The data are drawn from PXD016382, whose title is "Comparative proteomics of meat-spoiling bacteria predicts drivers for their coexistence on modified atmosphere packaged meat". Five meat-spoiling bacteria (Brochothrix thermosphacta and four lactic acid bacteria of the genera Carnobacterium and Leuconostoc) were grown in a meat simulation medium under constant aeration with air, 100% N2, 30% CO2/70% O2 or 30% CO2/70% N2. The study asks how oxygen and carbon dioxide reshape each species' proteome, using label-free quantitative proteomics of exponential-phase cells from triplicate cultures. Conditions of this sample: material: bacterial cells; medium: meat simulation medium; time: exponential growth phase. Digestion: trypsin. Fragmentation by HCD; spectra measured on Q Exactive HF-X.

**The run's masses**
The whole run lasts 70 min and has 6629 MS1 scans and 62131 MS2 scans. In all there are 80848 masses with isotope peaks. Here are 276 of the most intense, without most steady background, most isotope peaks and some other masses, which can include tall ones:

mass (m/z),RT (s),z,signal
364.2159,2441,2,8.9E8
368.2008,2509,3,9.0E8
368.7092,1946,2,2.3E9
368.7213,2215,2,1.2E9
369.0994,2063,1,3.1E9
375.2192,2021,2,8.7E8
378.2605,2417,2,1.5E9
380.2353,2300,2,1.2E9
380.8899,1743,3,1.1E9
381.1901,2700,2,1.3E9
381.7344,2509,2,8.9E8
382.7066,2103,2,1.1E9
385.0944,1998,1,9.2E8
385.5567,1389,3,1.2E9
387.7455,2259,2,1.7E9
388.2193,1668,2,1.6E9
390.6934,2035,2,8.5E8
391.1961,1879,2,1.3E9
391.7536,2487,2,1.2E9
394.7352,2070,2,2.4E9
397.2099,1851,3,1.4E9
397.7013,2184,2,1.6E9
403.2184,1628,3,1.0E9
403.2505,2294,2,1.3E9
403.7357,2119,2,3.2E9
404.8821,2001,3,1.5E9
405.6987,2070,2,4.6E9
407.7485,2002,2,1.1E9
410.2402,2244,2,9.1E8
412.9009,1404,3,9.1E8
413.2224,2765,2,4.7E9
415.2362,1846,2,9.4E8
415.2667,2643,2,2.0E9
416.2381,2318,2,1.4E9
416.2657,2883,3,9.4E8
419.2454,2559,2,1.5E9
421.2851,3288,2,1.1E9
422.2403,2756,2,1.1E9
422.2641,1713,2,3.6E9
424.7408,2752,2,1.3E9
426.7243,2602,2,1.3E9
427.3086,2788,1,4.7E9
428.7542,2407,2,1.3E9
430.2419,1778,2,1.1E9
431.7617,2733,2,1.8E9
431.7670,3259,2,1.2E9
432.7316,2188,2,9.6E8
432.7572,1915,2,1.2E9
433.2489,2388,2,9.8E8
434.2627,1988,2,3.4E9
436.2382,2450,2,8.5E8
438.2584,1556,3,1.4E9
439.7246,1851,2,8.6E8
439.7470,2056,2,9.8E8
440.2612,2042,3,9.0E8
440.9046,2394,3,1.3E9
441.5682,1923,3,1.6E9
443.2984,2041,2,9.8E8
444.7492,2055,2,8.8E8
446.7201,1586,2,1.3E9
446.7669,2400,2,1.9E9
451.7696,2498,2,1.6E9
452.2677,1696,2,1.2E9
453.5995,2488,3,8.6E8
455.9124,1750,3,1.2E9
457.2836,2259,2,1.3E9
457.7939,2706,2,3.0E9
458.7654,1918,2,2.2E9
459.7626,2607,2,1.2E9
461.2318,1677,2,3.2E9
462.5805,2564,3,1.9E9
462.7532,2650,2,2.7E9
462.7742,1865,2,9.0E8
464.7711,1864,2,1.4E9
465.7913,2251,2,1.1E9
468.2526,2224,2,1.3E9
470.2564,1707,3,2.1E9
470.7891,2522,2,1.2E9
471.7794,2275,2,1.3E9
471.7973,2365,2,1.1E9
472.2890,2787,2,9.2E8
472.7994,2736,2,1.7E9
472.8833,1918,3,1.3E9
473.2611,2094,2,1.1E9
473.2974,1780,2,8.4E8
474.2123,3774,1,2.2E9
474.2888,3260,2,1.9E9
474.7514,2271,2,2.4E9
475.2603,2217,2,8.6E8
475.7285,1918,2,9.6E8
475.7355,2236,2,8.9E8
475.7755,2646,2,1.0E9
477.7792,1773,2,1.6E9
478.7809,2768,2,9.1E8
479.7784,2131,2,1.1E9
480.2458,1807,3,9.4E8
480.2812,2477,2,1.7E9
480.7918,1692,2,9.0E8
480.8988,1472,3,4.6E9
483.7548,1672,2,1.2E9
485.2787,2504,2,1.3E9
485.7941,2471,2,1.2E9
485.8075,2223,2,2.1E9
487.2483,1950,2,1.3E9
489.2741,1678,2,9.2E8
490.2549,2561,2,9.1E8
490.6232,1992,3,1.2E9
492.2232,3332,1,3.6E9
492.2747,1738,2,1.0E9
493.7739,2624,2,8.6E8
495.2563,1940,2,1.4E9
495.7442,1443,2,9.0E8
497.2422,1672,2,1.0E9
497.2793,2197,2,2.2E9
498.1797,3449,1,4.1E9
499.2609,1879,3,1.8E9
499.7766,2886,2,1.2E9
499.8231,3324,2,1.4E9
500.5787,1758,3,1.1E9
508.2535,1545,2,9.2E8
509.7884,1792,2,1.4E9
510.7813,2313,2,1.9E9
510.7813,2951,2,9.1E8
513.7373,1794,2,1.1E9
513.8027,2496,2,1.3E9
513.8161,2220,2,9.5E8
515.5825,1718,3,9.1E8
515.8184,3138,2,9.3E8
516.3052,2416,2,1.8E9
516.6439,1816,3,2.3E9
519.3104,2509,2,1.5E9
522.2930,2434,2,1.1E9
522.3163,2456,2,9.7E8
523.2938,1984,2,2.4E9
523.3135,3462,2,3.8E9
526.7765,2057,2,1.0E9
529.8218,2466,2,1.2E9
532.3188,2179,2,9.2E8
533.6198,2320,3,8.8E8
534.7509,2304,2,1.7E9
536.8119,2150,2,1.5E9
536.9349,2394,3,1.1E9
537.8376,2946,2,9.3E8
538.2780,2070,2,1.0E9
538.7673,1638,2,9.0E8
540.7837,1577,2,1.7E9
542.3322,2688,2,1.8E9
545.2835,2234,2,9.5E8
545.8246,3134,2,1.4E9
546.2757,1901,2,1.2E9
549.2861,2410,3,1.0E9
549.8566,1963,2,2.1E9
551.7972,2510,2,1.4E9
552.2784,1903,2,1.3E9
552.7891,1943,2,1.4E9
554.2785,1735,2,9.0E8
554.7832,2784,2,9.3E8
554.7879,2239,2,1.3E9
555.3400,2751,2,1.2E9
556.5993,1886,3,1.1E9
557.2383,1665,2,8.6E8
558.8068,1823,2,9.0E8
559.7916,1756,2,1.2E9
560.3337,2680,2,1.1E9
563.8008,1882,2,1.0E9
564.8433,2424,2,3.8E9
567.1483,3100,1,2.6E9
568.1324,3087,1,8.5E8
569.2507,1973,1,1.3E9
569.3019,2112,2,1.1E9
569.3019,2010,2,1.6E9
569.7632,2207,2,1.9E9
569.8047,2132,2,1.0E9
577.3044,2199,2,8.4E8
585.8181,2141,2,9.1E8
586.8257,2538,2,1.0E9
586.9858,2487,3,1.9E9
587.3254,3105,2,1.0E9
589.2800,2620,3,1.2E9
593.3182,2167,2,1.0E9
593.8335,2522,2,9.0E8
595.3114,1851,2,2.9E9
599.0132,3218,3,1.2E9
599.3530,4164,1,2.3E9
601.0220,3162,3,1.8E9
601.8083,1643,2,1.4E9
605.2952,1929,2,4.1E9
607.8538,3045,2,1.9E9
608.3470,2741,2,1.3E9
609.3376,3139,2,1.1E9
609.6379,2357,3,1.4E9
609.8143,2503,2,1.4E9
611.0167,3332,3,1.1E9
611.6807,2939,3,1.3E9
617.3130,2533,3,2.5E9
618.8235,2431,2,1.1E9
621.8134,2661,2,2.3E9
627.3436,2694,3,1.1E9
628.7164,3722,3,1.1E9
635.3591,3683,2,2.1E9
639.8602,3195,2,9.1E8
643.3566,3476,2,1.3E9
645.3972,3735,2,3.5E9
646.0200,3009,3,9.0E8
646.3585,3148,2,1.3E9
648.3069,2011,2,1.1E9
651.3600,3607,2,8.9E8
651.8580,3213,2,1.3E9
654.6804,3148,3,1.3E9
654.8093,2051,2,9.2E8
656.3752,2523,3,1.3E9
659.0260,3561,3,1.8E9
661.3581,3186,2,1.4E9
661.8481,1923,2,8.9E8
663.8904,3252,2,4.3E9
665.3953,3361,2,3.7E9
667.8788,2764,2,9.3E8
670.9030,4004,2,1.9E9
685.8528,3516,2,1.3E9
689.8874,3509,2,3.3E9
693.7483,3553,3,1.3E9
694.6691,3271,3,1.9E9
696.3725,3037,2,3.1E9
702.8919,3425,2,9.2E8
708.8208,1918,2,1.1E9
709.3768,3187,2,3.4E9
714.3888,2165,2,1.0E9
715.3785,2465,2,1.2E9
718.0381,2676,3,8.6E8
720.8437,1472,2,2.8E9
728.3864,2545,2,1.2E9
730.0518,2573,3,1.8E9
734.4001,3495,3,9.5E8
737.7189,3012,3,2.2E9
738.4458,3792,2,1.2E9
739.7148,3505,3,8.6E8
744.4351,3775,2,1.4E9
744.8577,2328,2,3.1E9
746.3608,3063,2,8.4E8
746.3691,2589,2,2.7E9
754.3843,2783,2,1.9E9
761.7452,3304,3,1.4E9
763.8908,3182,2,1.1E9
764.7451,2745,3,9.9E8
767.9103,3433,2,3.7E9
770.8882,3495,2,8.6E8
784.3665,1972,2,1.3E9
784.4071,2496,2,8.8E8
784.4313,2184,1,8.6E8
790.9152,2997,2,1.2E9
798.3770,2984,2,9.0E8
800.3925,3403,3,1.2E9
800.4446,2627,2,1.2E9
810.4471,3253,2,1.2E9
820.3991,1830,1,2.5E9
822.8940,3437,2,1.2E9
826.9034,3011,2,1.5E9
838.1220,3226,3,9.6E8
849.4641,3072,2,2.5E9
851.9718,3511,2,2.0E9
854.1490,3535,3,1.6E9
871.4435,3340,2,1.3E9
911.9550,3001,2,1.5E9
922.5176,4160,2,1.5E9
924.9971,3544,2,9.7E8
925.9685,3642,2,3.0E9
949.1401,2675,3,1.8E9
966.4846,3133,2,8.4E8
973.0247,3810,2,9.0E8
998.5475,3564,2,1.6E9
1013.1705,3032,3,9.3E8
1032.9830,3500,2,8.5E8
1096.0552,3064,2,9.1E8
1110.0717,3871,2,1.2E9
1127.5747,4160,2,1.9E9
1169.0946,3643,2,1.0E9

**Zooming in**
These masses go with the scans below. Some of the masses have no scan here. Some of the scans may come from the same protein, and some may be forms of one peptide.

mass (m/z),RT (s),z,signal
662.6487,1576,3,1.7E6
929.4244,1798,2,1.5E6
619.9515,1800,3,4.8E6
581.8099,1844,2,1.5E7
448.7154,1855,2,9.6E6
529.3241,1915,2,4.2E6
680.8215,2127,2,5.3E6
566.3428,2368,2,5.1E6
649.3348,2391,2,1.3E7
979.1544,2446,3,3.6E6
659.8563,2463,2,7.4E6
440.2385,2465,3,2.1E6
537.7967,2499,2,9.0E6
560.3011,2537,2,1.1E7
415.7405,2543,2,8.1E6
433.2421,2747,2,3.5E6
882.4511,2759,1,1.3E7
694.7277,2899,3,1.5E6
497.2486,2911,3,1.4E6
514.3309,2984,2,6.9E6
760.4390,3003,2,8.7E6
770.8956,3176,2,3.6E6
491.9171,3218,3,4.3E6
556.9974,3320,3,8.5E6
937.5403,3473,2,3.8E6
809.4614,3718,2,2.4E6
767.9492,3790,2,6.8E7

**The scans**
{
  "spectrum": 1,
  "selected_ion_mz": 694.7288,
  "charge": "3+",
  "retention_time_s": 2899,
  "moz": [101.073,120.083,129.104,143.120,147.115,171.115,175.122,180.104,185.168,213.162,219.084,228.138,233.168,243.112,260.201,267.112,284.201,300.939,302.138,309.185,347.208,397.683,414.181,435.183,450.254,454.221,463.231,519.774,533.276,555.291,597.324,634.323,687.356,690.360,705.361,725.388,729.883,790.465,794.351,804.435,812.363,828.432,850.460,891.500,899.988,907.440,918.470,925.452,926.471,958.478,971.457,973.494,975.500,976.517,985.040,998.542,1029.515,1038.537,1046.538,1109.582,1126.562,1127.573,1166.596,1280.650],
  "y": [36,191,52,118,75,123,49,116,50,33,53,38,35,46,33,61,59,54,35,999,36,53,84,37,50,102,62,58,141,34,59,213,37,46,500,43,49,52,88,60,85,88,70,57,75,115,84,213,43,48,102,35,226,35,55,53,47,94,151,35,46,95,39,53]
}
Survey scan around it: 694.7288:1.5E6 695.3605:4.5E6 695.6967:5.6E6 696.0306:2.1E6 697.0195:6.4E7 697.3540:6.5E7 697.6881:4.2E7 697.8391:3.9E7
Interpretation: IGIVVAAHGNSTATSMVQVVK - good
Source protein: DNA translocase FtsK (RAK27_14605, A0AAW9JSU8)
Fragment assignments: 171.12: b2, 143.12: a2, 147.12: y1, 899.99: y18 2+, 850.46: y17 2+, 284.20: b3, 891.50: y8, 985.04: y20 2+, 129.10: y1-H2O, 790.47: y7, 729.88: y14 2+, 101.07: imm. Q, 976.52: y20-NH3 2+
Apparently also in the isolation window: EHFPEATLIAGNVATGEATR (3+, m/z 695.36): 175.12: y1, 267.11: b2, 347.21: y3, 414.18: b3, 533.28: y5, 634.32: y6, 705.36: y7, 804.44: y8, 812.36: b7, 925.45: b8, 975.50: y10, 1038.54: b9, 1046.54: y11, 1109.58: b10, 1166.60: b11, 1280.65: b12

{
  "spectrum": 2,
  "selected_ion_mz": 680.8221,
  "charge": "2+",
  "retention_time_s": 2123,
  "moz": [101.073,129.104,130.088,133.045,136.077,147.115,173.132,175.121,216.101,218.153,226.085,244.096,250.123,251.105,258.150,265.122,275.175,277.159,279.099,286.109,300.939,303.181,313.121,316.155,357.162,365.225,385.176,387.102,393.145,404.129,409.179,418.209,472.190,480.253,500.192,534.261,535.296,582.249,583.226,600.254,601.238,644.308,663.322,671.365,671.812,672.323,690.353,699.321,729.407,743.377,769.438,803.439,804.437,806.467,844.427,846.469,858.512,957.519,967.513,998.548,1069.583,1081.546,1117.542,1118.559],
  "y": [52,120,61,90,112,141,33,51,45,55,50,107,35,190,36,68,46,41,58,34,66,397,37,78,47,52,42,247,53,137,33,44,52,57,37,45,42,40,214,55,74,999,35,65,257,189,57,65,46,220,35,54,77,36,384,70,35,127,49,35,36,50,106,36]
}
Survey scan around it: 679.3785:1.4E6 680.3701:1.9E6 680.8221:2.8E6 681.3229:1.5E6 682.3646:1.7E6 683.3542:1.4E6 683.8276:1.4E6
Interpretation: QDC[+57.0215]LTVPEDQR - firm
Source protein: DNA translocase FtsK (RAK27_14605, A0AAW9JSU8)
Fragment assignments: 644.31: y5, 303.18: y2, 844.43: y7, 671.81: prec-H2O 2+, 387.10: b3-NH3, 743.38: y6, 404.13: b3, 957.52: y8, 244.10: b2, 1117.54: y9, 133.05: imm. C(cam), 601.24: b5-NH3, 699.32: b6-H2O, 600.25: b5-H2O, 101.07: a1, 175.12: y1, 226.09: b2-H2O, 216.10: a2, 418.21: y3, 500.19: b4-NH3

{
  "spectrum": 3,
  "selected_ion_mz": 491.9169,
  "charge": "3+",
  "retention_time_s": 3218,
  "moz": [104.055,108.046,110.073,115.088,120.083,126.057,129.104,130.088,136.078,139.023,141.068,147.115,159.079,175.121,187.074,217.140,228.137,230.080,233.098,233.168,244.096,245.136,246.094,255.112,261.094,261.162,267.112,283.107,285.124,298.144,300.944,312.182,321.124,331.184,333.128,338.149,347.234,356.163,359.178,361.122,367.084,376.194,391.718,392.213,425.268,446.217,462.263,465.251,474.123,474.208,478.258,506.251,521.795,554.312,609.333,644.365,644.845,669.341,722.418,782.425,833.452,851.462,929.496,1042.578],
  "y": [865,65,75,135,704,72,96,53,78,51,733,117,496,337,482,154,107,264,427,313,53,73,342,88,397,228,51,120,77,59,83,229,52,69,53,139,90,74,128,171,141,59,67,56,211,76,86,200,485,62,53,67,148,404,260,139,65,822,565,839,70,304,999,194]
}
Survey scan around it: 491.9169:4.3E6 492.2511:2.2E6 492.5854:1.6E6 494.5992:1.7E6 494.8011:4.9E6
Interpretation: ADGGMLFLDEIHR - firm
Source protein: DNA translocase FtsK (RAK27_14605, A0AAW9JSU8)
Fragment assignments: 929.50: y7, 104.06: imm. M, 782.43: y6, 669.34: y5, 120.08: imm. F, 159.08: a2, 187.07: b2, 554.31: y4, 246.09: int(GGM), 175.12: y1, 233.17: int(LF-CO), 230.08: int(DGG), 312.18: y2, 261.16: int(LF), 425.27: y3, 465.25: y7 2+, 1042.58: y8, 361.12: int(DGGM), 217.14: int(ML-CO), 521.80: y8 2+, 359.18: int(GGML), 283.11: b4-H2O, 110.07: imm. H, 245.14: int(ML), 391.72: y6 2+, 376.19: int(FLD), 244.10: b3
Apparently also in the isolation window: MELFDSLK (2+, m/z 491.76): 147.12: y1, 261.09: b2, 347.23: y3, 462.26: y4, 609.33: y5, 722.42: y6, 851.46: y7

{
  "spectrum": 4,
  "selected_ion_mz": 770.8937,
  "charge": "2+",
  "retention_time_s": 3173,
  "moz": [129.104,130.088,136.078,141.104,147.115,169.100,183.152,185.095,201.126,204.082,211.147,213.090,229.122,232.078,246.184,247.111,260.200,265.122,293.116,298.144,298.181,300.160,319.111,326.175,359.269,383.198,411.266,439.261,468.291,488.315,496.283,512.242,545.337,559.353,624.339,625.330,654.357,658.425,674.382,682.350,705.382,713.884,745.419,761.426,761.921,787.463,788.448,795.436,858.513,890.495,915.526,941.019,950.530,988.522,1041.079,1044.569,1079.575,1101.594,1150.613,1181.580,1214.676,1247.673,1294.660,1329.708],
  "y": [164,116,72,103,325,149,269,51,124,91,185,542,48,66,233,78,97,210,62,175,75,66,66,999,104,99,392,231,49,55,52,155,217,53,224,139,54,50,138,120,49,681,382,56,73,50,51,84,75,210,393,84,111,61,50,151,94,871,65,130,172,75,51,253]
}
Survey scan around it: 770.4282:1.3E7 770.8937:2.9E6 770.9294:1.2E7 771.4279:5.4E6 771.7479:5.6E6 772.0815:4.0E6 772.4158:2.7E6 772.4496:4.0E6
Interpretation: EYPAEYEVALDIK picked at isotope +1 - firm
Source protein: DNA translocase FtsK (RAK27_14605, A0AAW9JSU8)
Fragment assignments: 147.12: y1, 624.34: y11 2+, 265.12: a2, 129.10: y1-H2O, 130.09: y1-NH3, 950.53: y8, 260.20: y2, 1079.58: y9, 1247.67: y11, 136.08: imm. Y, 1150.61: y10, 293.12: b2, 488.32: y4, 559.35: y5, 658.43: y6, 787.46: y7

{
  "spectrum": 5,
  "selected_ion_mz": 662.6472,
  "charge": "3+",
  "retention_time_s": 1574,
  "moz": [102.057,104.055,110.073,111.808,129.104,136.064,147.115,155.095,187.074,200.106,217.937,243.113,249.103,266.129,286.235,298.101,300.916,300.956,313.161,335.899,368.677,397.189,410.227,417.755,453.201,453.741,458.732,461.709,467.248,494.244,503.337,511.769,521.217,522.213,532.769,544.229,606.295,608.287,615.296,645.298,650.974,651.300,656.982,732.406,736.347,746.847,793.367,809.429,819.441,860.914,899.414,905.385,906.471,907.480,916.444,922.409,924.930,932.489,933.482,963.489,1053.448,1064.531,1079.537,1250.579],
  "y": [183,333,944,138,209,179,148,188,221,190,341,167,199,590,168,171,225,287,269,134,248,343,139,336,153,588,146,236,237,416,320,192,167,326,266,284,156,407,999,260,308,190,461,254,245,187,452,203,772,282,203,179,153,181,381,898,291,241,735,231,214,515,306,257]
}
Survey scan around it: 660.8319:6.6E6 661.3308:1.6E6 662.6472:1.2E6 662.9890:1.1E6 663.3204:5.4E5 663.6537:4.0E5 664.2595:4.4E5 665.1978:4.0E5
Interpretation: HQLDNQGEMNSNDSIRK - good
Source protein: DNA translocase FtsK (RAK27_14605, A0AAW9JSU8)
Fragment assignments: 110.07: imm. H, 922.41: b8, 819.44: y7, 933.48: y8, 266.13: b2, 1064.53: y9, 656.98: prec-NH3 3+, 793.37: b7, 494.24: b4, 608.29: b5, 397.19: b7 2+, 104.06: imm. M, 503.34: y4, 924.93: y16 2+, 860.91: y15 2+, 532.77: y9 2+, 1250.58: y11, 732.41: y6, 368.68: b6 2+, 736.35: b6, 467.25: y8 2+, 461.71: b8 2+, 187.07: int(GE), 1053.45: b9, 129.10: y1-H2O, 249.10: b2-NH3, 746.85: y13 2+, 102.06: imm. E, 905.39: b8-NH3, 243.11: int(NQ), 453.20: b8-NH3 2+, 147.12: y1, 458.73: y8-NH3 2+, 410.23: y7 2+

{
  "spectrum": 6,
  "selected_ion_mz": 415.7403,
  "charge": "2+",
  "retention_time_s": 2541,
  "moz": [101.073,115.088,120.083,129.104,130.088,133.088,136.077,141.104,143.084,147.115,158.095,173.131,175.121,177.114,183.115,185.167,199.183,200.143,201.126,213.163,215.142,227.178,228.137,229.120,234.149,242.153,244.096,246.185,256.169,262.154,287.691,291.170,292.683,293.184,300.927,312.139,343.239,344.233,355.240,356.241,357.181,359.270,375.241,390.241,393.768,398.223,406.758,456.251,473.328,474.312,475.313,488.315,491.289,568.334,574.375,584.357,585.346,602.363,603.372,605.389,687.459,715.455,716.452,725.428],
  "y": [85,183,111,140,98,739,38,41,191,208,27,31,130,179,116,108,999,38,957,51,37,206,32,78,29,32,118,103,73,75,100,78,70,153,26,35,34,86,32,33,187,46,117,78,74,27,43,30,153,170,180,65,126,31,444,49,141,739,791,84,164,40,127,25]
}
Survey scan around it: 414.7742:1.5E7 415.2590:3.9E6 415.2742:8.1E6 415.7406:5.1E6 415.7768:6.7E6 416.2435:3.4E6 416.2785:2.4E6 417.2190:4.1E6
Interpretation: DLNELVK - good
Source protein: DNA translocase FtsK (RAK27_14605, A0AAW9JSU8)
Fragment assignments: 201.13: a2, 602.36: y5, 147.12: y1, 129.10: y1-H2O, 246.19: y2, 130.09: y1-NH3, 229.12: b2, 488.32: y4, 359.27: y3
Apparently also in the isolation window: LIQVLSR (2+, m/z 414.77): 175.12: y1, 227.18: b2, 262.15: y2, 355.24: b3, 375.24: y3, 474.31: y4, 715.46: y6

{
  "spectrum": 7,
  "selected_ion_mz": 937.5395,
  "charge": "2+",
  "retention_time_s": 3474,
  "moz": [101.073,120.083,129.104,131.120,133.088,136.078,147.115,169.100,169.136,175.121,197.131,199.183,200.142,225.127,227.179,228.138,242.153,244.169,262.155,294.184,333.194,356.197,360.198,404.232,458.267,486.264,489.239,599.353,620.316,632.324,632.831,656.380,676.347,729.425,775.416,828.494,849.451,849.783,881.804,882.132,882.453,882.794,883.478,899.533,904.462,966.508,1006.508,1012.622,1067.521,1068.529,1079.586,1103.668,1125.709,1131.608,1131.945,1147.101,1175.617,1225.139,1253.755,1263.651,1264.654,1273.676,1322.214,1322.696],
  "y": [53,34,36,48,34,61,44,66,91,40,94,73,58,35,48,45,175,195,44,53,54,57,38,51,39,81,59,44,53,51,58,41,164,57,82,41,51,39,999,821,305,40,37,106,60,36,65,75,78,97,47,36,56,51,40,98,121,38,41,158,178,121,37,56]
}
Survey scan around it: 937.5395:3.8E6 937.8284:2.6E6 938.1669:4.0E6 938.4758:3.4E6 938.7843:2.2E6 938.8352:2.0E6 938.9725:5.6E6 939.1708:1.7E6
Interpretation: LQTNYQLIAVTGIVDPK picked at isotope +1 - firm
Source protein: DNA translocase FtsK (RAK27_14605, A0AAW9JSU8)
Fragment assignments: 244.17: y2, 242.15: b2, 899.53: y9, 1012.62: y10, 136.08: imm. Y, 729.43: y7, 1125.71: y11, 101.07: imm. Q, 620.32: b5, 147.12: y1, 1253.76: y12, 828.49: y8, 458.27: y4, 129.10: y1-H2O, 225.13: b2-NH3

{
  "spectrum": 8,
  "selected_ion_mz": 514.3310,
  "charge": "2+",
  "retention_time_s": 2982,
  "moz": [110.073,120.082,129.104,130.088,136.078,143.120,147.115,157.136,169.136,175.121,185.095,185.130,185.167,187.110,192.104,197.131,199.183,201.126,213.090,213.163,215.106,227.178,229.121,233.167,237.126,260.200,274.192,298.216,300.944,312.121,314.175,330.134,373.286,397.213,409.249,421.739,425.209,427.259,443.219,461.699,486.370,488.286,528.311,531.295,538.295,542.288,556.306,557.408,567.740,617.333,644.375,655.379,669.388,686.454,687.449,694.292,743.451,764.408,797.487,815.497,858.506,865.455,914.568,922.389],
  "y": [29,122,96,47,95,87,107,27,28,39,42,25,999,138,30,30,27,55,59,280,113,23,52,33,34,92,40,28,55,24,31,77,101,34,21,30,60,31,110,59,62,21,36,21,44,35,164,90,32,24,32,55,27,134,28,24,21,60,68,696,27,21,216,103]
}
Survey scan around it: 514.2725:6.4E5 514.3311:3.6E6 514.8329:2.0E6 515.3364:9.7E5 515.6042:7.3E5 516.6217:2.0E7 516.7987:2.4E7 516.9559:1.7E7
Interpretation: IVEEALLIK - firm
Source protein: DNA translocase FtsK (RAK27_14605, A0AAW9JSU8)
Fragment assignments: 185.17: a2, 815.50: y7, 213.16: b2, 914.57: y8, 686.45: y6, 443.22: int(EEAL), 147.12: y1, 373.29: y3, 129.10: y1-H2O, 260.20: y2, 557.41: y5, 330.13: int(EEA), 797.49: y7-H2O, 486.37: y4, 201.13: int(VE-CO), 655.38: b6, 229.12: int(VE), 130.09: y1-NH3, 542.29: b5, 427.26: int(EALL), 314.18: int(EAL), 298.22: int(ALL), 157.14: int(AL-CO), 199.18: int(LL-CO), 185.13: int(AL), 312.12: int(EEA-H2O), 227.18: int(LL)

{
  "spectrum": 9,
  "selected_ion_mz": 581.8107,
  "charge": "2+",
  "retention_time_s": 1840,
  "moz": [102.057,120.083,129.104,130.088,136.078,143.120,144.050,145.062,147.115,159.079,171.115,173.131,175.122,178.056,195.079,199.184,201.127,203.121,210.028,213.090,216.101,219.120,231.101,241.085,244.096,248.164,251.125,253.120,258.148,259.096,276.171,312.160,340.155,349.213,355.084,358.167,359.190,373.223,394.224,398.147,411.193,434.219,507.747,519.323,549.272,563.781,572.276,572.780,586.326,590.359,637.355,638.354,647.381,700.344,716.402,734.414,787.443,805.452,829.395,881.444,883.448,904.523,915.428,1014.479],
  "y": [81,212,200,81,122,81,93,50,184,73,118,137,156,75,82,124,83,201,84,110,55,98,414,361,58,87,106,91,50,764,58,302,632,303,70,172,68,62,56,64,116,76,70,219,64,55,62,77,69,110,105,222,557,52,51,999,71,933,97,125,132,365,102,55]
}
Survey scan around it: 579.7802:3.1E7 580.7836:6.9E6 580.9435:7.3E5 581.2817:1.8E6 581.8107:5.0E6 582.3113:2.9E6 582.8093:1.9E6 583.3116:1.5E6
Interpretation: EEVASGAGITTK - firm
Source protein: DNA translocase FtsK (RAK27_14605, A0AAW9JSU8)
Fragment assignments: 734.41: y8, 805.45: y9, 259.10: b2, 340.16: b3-H2O, 647.38: y7, 231.10: a2, 904.52: y10, 241.09: b2-H2O, 349.21: y3, 519.32: y5, 129.10: y1-H2O, 147.12: y1, 358.17: b3, 171.12: int(VA), 411.19: b4-H2O, 590.36: y6, 248.16: y2, 102.06: a1, 130.09: y1-NH3, 143.12: int(VA-CO), 159.08: int(AS), 787.44: y9-H2O, 394.22: y9-H2O 2+, 216.10: int(ASG), 716.40: y8-H2O, 145.06: int(SG), 258.15: int(VAS)

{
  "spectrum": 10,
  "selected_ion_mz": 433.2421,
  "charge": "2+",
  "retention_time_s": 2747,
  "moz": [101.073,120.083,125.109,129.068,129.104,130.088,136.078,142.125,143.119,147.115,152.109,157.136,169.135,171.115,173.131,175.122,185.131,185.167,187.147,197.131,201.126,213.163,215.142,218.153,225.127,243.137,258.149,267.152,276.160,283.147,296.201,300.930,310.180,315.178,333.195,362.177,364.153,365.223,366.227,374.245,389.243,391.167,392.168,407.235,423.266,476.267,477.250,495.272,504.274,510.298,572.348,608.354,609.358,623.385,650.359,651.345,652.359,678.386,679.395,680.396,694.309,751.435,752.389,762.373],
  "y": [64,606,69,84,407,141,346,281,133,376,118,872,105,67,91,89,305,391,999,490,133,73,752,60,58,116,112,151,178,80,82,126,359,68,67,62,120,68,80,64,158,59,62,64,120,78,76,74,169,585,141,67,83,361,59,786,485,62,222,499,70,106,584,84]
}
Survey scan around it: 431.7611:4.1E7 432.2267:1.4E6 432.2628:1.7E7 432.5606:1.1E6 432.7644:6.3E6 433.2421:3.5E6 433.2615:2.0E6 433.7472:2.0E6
Interpretation: LTFDIEK - firm
Source protein: DNA translocase FtsK (RAK27_14605, A0AAW9JSU8)
Fragment assignments: 187.15: a2, 651.35: y5, 215.14: b2, 120.08: imm. F, 752.39: y6, 197.13: b2-H2O, 129.10: y1-H2O, 147.12: y1, 276.16: y2, 504.27: y4, 389.24: y3, 130.09: y1-NH3, 364.15: int(TFD), 258.15: y2-H2O

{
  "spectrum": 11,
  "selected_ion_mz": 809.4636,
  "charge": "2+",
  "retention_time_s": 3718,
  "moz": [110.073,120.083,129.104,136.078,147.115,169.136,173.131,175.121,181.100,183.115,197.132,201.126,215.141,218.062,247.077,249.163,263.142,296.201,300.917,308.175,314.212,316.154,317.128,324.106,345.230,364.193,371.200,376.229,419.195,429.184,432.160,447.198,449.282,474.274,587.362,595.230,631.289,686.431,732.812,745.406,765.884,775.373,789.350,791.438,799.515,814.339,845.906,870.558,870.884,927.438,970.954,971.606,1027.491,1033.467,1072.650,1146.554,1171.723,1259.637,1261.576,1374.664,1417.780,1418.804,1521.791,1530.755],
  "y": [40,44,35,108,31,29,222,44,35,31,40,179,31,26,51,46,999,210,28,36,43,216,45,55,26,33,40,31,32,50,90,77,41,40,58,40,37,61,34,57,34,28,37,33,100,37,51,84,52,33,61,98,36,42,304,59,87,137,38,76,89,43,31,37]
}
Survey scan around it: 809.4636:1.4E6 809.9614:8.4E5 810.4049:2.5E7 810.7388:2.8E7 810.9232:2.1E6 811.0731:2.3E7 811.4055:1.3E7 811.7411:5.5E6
Interpretation: TVDMVTTALVLEVAR - good
Source protein: DNA translocase FtsK (RAK27_14605, A0AAW9JSU8)
Fragment assignments: 1072.65: y10, 173.13: a2, 316.15: b3, 201.13: b2, 799.52: y7, 971.61: y9, 1417.78: y13, 1171.72: y11, 870.56: y8, 447.20: b4, 686.43: y6, 587.36: y5, 429.18: b4-H2O, 175.12: y1, 474.27: y4, 183.12: b2-H2O, 345.23: y3

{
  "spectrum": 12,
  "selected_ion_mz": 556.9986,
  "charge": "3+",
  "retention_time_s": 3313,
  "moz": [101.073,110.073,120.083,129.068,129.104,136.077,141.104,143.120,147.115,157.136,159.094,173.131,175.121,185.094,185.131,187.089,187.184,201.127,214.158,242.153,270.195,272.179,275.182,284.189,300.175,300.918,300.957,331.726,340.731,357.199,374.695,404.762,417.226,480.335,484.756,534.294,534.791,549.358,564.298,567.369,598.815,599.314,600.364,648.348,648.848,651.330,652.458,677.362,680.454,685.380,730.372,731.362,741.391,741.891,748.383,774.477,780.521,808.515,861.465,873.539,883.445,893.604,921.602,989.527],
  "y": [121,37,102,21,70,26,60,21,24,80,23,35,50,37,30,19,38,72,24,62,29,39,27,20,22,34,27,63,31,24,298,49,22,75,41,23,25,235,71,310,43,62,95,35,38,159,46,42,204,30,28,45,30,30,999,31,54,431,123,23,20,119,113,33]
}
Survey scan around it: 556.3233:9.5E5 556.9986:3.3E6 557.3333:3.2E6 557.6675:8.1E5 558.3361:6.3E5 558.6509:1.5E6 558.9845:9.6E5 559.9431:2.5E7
Interpretation: RIPISIQLPSFNQR - firm
Source protein: DNA translocase FtsK (RAK27_14605, A0AAW9JSU8)
Fragment assignments: 748.38: y6, 808.52: b7, 567.37: b5, 374.70: y6 2+, 549.36: b5-H2O, 680.45: b6, 651.33: y5, 861.47: y7, 101.07: imm. Q, 893.60: a8, 921.60: b8, 120.08: imm. F, 480.34: b4, 201.13: int(IS), 564.30: y4, 331.73: b6-H2O 2+, 242.15: int(IQ), 780.52: a7, 175.12: y1, 404.76: b7 2+, 652.46: a6, 731.36: y6-NH3, 185.09: int(PS), 173.13: int(IS-CO), 989.53: y8, 340.73: b6 2+, 270.20: b2, 730.37: y6-H2O, 275.18: b5-H2O 2+, 214.16: int(IQ-CO), 417.23: y3, 284.19: b5 2+

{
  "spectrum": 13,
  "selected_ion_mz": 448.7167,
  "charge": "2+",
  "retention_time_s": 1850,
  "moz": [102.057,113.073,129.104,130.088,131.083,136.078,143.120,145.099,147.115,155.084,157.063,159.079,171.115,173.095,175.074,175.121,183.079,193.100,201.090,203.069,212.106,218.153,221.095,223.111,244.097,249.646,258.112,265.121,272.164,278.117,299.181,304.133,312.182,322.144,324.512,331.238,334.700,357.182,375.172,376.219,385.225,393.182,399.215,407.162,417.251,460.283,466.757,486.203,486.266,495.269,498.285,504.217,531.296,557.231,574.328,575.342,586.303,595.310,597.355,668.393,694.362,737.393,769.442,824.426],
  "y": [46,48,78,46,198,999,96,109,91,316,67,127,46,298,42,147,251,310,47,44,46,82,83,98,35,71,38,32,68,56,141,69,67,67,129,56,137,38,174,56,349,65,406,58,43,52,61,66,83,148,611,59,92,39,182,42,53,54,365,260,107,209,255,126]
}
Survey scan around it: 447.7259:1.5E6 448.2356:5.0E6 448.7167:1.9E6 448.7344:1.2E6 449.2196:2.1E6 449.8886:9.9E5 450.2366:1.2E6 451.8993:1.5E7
Interpretation: SDYNLER - firm
Source protein: DNA translocase FtsK (RAK27_14605, A0AAW9JSU8)
Fragment assignments: 136.08: imm. Y, 175.12: y1, 694.36: y5, 531.30: y4, 102.06: imm. E, 203.07: b2, 417.25: y3, 175.07: a2

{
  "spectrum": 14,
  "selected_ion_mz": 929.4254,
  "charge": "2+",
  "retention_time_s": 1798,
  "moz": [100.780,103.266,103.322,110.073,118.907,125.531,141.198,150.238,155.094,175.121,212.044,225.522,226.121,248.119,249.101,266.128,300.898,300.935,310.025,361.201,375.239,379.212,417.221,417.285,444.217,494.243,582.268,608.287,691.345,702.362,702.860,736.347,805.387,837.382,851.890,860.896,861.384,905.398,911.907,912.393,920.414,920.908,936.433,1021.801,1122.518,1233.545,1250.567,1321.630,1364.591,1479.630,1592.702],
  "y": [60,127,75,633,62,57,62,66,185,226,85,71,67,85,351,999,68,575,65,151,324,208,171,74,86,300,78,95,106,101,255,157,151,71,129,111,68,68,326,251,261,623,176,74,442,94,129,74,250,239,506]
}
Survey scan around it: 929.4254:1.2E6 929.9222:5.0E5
Against scan 5, the neutral mass is about 128.08 Da lighter. Recurring here: that scan's b2, b4, b5 and b6. Shifted by that mass, divided by the ion's charge: scan 5's y7 to 691.35 (y6 here), y8 to 805.39 (y7 here), y9 to 936.43 (y8 here), y16 2+ to 860.90 (y15 2+ here).
Interpretation: HQLDNQGEMNSNDSIR - firm
Source protein: DNA translocase FtsK (RAK27_14605, A0AAW9JSU8)
Fragment assignments: 266.13: b2, 110.07: imm. H, 920.91: prec-NH3 2+, 1592.70: y14, 249.10: b2-NH3, 375.24: y3, 494.24: b4, 920.41: prec-H2O 2+, 1364.59: y12, 1479.63: y13, 175.12: y1, 379.21: b3, 936.43: y8, 736.35: b6, 805.39: y7, 361.20: b3-H2O, 851.89: y15-H2O 2+, 1250.57: y11, 860.90: y15 2+, 691.35: y6, 608.29: b5, 1233.55: y11-NH3, 248.12: b2-H2O

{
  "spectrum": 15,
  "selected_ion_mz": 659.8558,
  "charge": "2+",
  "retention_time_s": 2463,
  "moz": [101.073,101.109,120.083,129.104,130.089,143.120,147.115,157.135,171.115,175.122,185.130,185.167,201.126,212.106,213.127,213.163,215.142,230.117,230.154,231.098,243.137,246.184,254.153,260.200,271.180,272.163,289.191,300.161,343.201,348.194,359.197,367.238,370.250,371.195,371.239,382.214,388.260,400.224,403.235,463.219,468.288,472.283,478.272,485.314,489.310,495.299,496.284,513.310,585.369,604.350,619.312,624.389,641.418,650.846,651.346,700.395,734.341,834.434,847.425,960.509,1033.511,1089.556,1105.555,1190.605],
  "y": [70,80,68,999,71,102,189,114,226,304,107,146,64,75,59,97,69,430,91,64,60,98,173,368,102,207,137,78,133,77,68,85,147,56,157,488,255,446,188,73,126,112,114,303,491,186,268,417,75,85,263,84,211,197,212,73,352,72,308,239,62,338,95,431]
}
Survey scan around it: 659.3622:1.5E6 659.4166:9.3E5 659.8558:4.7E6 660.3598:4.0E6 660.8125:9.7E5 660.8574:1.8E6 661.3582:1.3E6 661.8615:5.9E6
Interpretation: KTELLDTDLDR - firm
Source protein: DNA translocase FtsK (RAK27_14605, A0AAW9JSU8)
Fragment assignments: 1190.61: y10, 734.34: y6, 1089.56: y9, 847.43: y7, 175.12: y1, 619.31: y5, 960.51: y8, 651.35: prec-NH3 2+, 650.85: prec-H2O 2+, 403.24: y3, 472.28: b4, 230.15: b2, 101.11: a1, 585.37: b5, 700.40: b6, 359.20: b3, 213.13: b2-NH3

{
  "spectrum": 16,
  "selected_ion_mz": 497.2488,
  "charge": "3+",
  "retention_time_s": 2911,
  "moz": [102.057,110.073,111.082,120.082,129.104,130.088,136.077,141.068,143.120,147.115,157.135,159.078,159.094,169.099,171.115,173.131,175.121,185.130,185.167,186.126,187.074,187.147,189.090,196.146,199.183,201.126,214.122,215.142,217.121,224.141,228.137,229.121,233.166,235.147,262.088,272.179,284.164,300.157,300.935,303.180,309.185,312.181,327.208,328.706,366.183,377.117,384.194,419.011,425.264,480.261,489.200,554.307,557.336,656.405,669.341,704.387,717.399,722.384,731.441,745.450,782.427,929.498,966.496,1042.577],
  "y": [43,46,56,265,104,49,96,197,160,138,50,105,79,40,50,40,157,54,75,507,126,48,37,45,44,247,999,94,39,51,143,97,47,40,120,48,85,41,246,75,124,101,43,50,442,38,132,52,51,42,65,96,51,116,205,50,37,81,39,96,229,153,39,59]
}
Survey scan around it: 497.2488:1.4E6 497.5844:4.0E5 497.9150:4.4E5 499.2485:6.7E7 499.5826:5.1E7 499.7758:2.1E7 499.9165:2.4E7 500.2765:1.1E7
Relative to scan 3, the neutral mass is about 16.00 Da heavier. Shared peaks include scan 3's y1, y2, y3, y4, y5, y6, y7 and y8.
Interpretation: ADGGM[+15.9949]LFLDEIHR - firm
Source protein: DNA translocase FtsK (RAK27_14605, A0AAW9JSU8)
Fragment assignments: 120.08: imm. F, 782.43: y6, 669.34: y5, 175.12: y1, 929.50: y7, 187.07: b2, 262.09: int(GGM[+15.9949]), 159.08: a2, 312.18: y2, 554.31: y4, 1042.58: y8, 425.26: y3, 110.07: imm. H, 102.06: imm. E, 377.12: int(DGGM[+15.9949])

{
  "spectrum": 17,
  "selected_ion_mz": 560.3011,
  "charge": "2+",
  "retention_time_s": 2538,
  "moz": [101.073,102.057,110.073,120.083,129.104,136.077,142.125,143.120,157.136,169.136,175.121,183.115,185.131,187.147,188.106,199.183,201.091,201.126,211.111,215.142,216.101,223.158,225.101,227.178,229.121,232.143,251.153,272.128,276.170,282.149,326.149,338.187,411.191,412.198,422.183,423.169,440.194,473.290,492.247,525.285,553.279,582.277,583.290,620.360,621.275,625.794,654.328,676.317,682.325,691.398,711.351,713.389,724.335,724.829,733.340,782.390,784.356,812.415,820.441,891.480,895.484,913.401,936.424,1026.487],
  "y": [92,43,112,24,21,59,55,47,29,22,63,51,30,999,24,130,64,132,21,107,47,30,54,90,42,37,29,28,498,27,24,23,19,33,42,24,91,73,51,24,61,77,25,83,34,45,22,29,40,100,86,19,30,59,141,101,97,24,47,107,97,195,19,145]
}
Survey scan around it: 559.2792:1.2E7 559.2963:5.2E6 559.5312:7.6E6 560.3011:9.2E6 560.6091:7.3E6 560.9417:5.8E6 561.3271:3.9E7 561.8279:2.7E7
Interpretation: EVAEAFGIQR - firm
Source protein: DNA translocase FtsK (RAK27_14605, A0AAW9JSU8)
Fragment assignments: 201.13: a2, 891.48: y8, 691.40: y6, 101.07: imm. Q, 620.36: y5, 473.29: y4, 175.12: y1, 820.44: y7, 102.06: a1, 229.12: b2, 282.15: b3-H2O, 120.08: imm. F, 211.11: b2-H2O, 411.19: b4-H2O

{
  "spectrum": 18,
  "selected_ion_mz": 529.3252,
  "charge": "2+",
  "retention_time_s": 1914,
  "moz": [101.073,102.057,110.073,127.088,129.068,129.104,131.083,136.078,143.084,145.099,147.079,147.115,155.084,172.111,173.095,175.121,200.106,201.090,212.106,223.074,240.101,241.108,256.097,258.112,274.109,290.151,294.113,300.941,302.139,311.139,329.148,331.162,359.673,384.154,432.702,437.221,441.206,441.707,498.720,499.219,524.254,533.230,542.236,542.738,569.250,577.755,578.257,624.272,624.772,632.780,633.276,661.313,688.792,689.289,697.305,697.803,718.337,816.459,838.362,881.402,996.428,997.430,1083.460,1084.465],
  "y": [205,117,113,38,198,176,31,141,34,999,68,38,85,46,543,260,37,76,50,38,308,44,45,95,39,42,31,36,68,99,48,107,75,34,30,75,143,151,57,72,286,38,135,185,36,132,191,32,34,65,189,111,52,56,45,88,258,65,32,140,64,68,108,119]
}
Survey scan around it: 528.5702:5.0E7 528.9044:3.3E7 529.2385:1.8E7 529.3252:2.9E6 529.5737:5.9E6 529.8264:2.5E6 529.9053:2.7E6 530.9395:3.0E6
Interpretation: KLAEIVEQK - good
Source protein: DNA translocase FtsK (RAK27_14605, A0AAW9JSU8)
Fragment assignments: 816.46: y7, 147.12: y1

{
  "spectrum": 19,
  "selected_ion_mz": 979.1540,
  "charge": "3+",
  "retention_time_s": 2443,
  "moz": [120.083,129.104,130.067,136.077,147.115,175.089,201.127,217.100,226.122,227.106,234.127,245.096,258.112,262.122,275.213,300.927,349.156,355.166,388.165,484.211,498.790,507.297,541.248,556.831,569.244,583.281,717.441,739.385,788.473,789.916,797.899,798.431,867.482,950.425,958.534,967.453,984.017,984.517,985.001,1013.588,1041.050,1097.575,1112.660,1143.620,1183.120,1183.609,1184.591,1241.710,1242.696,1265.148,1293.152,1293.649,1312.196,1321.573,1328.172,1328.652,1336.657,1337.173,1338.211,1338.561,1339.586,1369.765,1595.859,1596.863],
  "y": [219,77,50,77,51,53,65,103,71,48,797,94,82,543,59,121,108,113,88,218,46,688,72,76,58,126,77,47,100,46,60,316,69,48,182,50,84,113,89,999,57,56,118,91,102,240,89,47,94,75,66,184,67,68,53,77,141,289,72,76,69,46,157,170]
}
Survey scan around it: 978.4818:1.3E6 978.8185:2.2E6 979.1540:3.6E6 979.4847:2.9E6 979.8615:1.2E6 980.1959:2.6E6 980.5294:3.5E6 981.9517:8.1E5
Interpretation: NFSGYGNNLNQEPEQEVPQANQSLKK picked at isotope +2 - fair; else NFSGYGN[+0.9840]NLNQEPEQEVPQANQSLKK picked at isotope +1 - speculative; else NFSGYGNNLN[+0.9840]QEPEQEVPQANQSLKK picked at isotope +1 - speculative
Deamidation and a 13C precursor both add about 1 Da.
Source protein: DNA translocase FtsK (RAK27_14605, A0AAW9JSU8)
Fragment assignments, taking the likeliest candidate: 1013.59: y9, 234.13: a2, 507.30: y9 2+, 262.12: b2, 798.43: y14 2+, 120.08: imm. F, 484.21: int(QEPE), 1293.65: y23 2+ iso1, 1596.86: y14 iso1, 1595.86: y14, 1336.66: y24 2+, 583.28: int(PEQEV), 1112.66: y10, 355.17: int(QEP), 984.52: y17 2+ iso1, 349.16: b3, 1183.12: y21 2+, 788.47: y7, 245.10: b2-NH3, 388.17: b4-H2O, 984.02: y17 2+, 258.11: int(QE), 136.08: imm. Y, 129.10: y1-H2O, 717.44: y6, 556.83: y10 2+, 541.25: a5, 226.12: int(PQ), 1321.57: b12-NH3, 1293.15: y23 2+, 201.13: int(SL), 275.21: y2, 569.24: b5, 1097.58: y19 2+, 147.12: y1, 227.11: int(EP), 1241.71: y11, 498.79: y9-NH3 2+, 1369.77: y12, 789.92: y14-NH3 2+

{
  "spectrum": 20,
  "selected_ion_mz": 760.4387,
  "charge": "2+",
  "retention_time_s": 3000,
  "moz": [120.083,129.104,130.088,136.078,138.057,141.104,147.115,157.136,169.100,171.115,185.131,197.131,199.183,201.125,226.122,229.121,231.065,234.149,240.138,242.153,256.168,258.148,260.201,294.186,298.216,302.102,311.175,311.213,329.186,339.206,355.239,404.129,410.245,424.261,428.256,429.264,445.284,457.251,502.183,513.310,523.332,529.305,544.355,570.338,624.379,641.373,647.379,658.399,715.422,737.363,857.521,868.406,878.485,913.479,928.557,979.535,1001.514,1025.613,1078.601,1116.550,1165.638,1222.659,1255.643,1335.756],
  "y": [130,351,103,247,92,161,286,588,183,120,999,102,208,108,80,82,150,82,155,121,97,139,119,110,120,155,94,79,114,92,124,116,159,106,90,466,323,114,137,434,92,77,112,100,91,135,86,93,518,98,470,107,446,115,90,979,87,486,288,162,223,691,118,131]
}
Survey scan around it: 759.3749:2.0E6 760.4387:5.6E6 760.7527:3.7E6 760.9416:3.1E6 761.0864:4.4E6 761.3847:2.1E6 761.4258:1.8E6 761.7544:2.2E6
Interpretation: ALIGSVTYGNVGQLK - firm
Source protein: DNA translocase FtsK (RAK27_14605, A0AAW9JSU8)
Fragment assignments: 185.13: b2, 979.54: y9, 1222.66: y12, 157.14: a2, 715.42: y7, 878.49: y8, 129.10: y1-H2O, 445.28: y4, 1078.60: y10, 147.12: y1, 136.08: imm. Y, 1165.64: y11, 240.14: int(IGS-H2O), 258.15: int(IGS), 641.37: y6-NH3, 1335.76: y13, 355.24: b4, 242.15: int(QL), 298.22: b3, 171.12: int(IG), 260.20: y2, 544.36: y5, 201.13: int(VT), 424.26: b5-H2O, 130.09: y1-NH3, 658.40: y6, 523.33: b6-H2O, 624.38: b7-H2O, 428.26: y4-NH3

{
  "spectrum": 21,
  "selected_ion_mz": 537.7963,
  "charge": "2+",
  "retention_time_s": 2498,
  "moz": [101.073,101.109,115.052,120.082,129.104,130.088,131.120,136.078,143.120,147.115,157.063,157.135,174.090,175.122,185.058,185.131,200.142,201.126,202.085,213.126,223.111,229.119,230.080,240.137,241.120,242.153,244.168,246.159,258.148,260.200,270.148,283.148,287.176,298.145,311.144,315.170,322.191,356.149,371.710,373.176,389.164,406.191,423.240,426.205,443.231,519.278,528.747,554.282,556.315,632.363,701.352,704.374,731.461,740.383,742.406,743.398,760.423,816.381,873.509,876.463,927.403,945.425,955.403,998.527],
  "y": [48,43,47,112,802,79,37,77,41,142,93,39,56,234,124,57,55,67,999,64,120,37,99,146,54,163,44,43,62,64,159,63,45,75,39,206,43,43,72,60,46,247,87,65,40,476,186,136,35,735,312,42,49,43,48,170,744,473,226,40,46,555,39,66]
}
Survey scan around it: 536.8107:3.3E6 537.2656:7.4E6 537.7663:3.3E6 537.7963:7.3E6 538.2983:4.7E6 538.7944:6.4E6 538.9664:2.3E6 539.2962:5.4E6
Interpretation: SNIQLIC[+57.0215]AR - firm
Source protein: DNA translocase FtsK (RAK27_14605, A0AAW9JSU8)
Fragment assignments: 202.09: b2, 760.42: y6, 632.36: y5, 519.28: y4, 406.19: y3, 175.12: y1, 873.51: y7, 315.17: b3, 743.40: y6-NH3, 242.15: int(IQ), 185.06: b2-NH3, 298.15: b3-NH3, 426.21: b4-NH3, 174.09: a2, 101.07: imm. Q, 389.16: y3-NH3, 287.18: a3, 246.16: y2, 443.23: b4, 556.32: b5
Apparently also in the isolation window: KEDFMTFR (2+, m/z 537.27): 258.15: b2, 322.19: y2, 373.18: b3, 423.24: y3, 554.28: y4, 701.35: y5, 816.38: y6, 945.43: y7

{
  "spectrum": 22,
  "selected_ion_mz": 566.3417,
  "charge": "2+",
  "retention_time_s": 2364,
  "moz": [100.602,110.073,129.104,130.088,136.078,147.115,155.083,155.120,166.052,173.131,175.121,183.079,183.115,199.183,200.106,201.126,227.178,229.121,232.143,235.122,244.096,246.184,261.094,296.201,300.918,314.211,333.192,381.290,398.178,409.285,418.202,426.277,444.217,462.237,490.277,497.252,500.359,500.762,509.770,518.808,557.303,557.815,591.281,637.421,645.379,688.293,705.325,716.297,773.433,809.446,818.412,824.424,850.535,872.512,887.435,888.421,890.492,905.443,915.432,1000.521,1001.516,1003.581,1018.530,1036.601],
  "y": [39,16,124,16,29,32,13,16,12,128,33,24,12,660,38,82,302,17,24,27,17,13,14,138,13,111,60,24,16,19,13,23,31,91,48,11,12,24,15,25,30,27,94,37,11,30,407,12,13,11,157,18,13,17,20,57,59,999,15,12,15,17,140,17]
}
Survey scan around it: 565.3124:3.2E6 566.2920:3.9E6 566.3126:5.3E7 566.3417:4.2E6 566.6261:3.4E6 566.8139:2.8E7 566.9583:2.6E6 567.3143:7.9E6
Interpretation: not identified

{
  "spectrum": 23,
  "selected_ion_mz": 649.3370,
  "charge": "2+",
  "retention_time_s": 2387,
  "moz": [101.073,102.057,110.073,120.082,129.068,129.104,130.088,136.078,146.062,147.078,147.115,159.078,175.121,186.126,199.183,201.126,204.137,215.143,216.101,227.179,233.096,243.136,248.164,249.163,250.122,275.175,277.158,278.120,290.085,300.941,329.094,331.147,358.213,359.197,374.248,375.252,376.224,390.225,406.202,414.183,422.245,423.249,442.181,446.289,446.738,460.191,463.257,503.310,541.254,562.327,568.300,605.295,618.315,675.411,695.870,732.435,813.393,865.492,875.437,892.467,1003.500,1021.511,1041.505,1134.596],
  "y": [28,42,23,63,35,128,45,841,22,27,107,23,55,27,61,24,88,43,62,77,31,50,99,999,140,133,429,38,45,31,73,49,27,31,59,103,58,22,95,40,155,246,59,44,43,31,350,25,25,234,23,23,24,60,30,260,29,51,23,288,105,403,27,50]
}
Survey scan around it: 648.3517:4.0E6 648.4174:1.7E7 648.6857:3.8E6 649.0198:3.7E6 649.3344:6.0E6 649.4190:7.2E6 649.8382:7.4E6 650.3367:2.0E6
Interpretation: YLEC[+57.0215]GLVSQTK - firm
Source protein: DNA translocase FtsK (RAK27_14605, A0AAW9JSU8)
Fragment assignments: 249.16: a2, 136.08: imm. Y, 277.16: b2, 1021.51: y9, 463.26: y4, 892.47: y8, 732.44: y7, 562.33: y5, 129.10: y1-H2O, 147.12: y1, 1003.50: y9-H2O, 248.16: y2, 406.20: b3, 216.10: int(SQ), 675.41: y6, 376.22: y3, 1134.60: y10, 243.14: int(LE), 331.15: int(C[+57.0215]GL), 130.09: y1-NH3, 290.09: int(EC[+57.0215]), 446.74: y8 2+, 215.14: int(LE-CO), 102.06: imm. E, 460.19: int(LEC[+57.0215]G), 359.20: y3-NH3, 101.07: imm. Q, 358.21: y3-H2O, 875.44: y8-NH3

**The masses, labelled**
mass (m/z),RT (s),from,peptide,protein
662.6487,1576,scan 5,HQLDNQGEMNSNDSIRK,DNA translocase FtsK (A0AAW9JSU8)
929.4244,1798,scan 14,HQLDNQGEMNSNDSIR,DNA translocase FtsK (A0AAW9JSU8)
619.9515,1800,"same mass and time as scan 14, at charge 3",HQLDNQGEMNSNDSIR,DNA translocase FtsK (A0AAW9JSU8)
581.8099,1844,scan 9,EEVASGAGITTK,DNA translocase FtsK (A0AAW9JSU8)
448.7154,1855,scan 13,SDYNLER,DNA translocase FtsK (A0AAW9JSU8)
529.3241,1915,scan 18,KLAEIVEQK,DNA translocase FtsK (A0AAW9JSU8)
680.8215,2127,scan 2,QDC[+57.0215]LTVPEDQR,DNA translocase FtsK (A0AAW9JSU8)
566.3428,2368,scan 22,unassigned,-
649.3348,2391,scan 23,YLEC[+57.0215]GLVSQTK,DNA translocase FtsK (A0AAW9JSU8)
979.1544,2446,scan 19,NFSGYGNNLNQEPEQEVPQANQSLKK picked at isotope +2 (uncertain),DNA translocase FtsK (A0AAW9JSU8)
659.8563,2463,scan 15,KTELLDTDLDR,DNA translocase FtsK (A0AAW9JSU8)
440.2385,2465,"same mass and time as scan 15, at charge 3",KTELLDTDLDR,DNA translocase FtsK (A0AAW9JSU8)
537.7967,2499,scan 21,SNIQLIC[+57.0215]AR,DNA translocase FtsK (A0AAW9JSU8)
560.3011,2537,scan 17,EVAEAFGIQR,DNA translocase FtsK (A0AAW9JSU8)
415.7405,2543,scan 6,DLNELVK,DNA translocase FtsK (A0AAW9JSU8)
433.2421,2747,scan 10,LTFDIEK,DNA translocase FtsK (A0AAW9JSU8)
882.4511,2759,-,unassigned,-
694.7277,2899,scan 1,IGIVVAAHGNSTATSMVQVVK,DNA translocase FtsK (A0AAW9JSU8)
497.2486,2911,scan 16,ADGGM[+15.9949]LFLDEIHR,DNA translocase FtsK (A0AAW9JSU8)
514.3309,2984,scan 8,IVEEALLIK,DNA translocase FtsK (A0AAW9JSU8)
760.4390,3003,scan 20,ALIGSVTYGNVGQLK,DNA translocase FtsK (A0AAW9JSU8)
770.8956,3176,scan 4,EYPAEYEVALDIK picked at isotope +1,DNA translocase FtsK (A0AAW9JSU8)
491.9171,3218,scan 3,ADGGMLFLDEIHR,DNA translocase FtsK (A0AAW9JSU8)
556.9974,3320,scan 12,RIPISIQLPSFNQR,DNA translocase FtsK (A0AAW9JSU8)
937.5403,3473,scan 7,LQTNYQLIAVTGIVDPK picked at isotope +1,DNA translocase FtsK (A0AAW9JSU8)
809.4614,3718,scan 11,TVDMVTTALVLEVAR,DNA translocase FtsK (A0AAW9JSU8)
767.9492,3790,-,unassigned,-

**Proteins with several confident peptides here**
- Scans 1, 2, 3, 4, 5, 6, 7, 8, 9, 10, 11, 12, 13, 14, 15, 16, 17, 18, 19, 20, 21 and 23: 21 peptides of DNA translocase FtsK (RAK27_14605, A0AAW9JSU8). These scans cover residues 21-42, 48-54, 68-78, 203-215, 268-281, 314-337, 448-463, 502-518, 522-534, 569-589, 654-679, 686-711, 760-776, 879-896 and 906-914 of its 936 residues.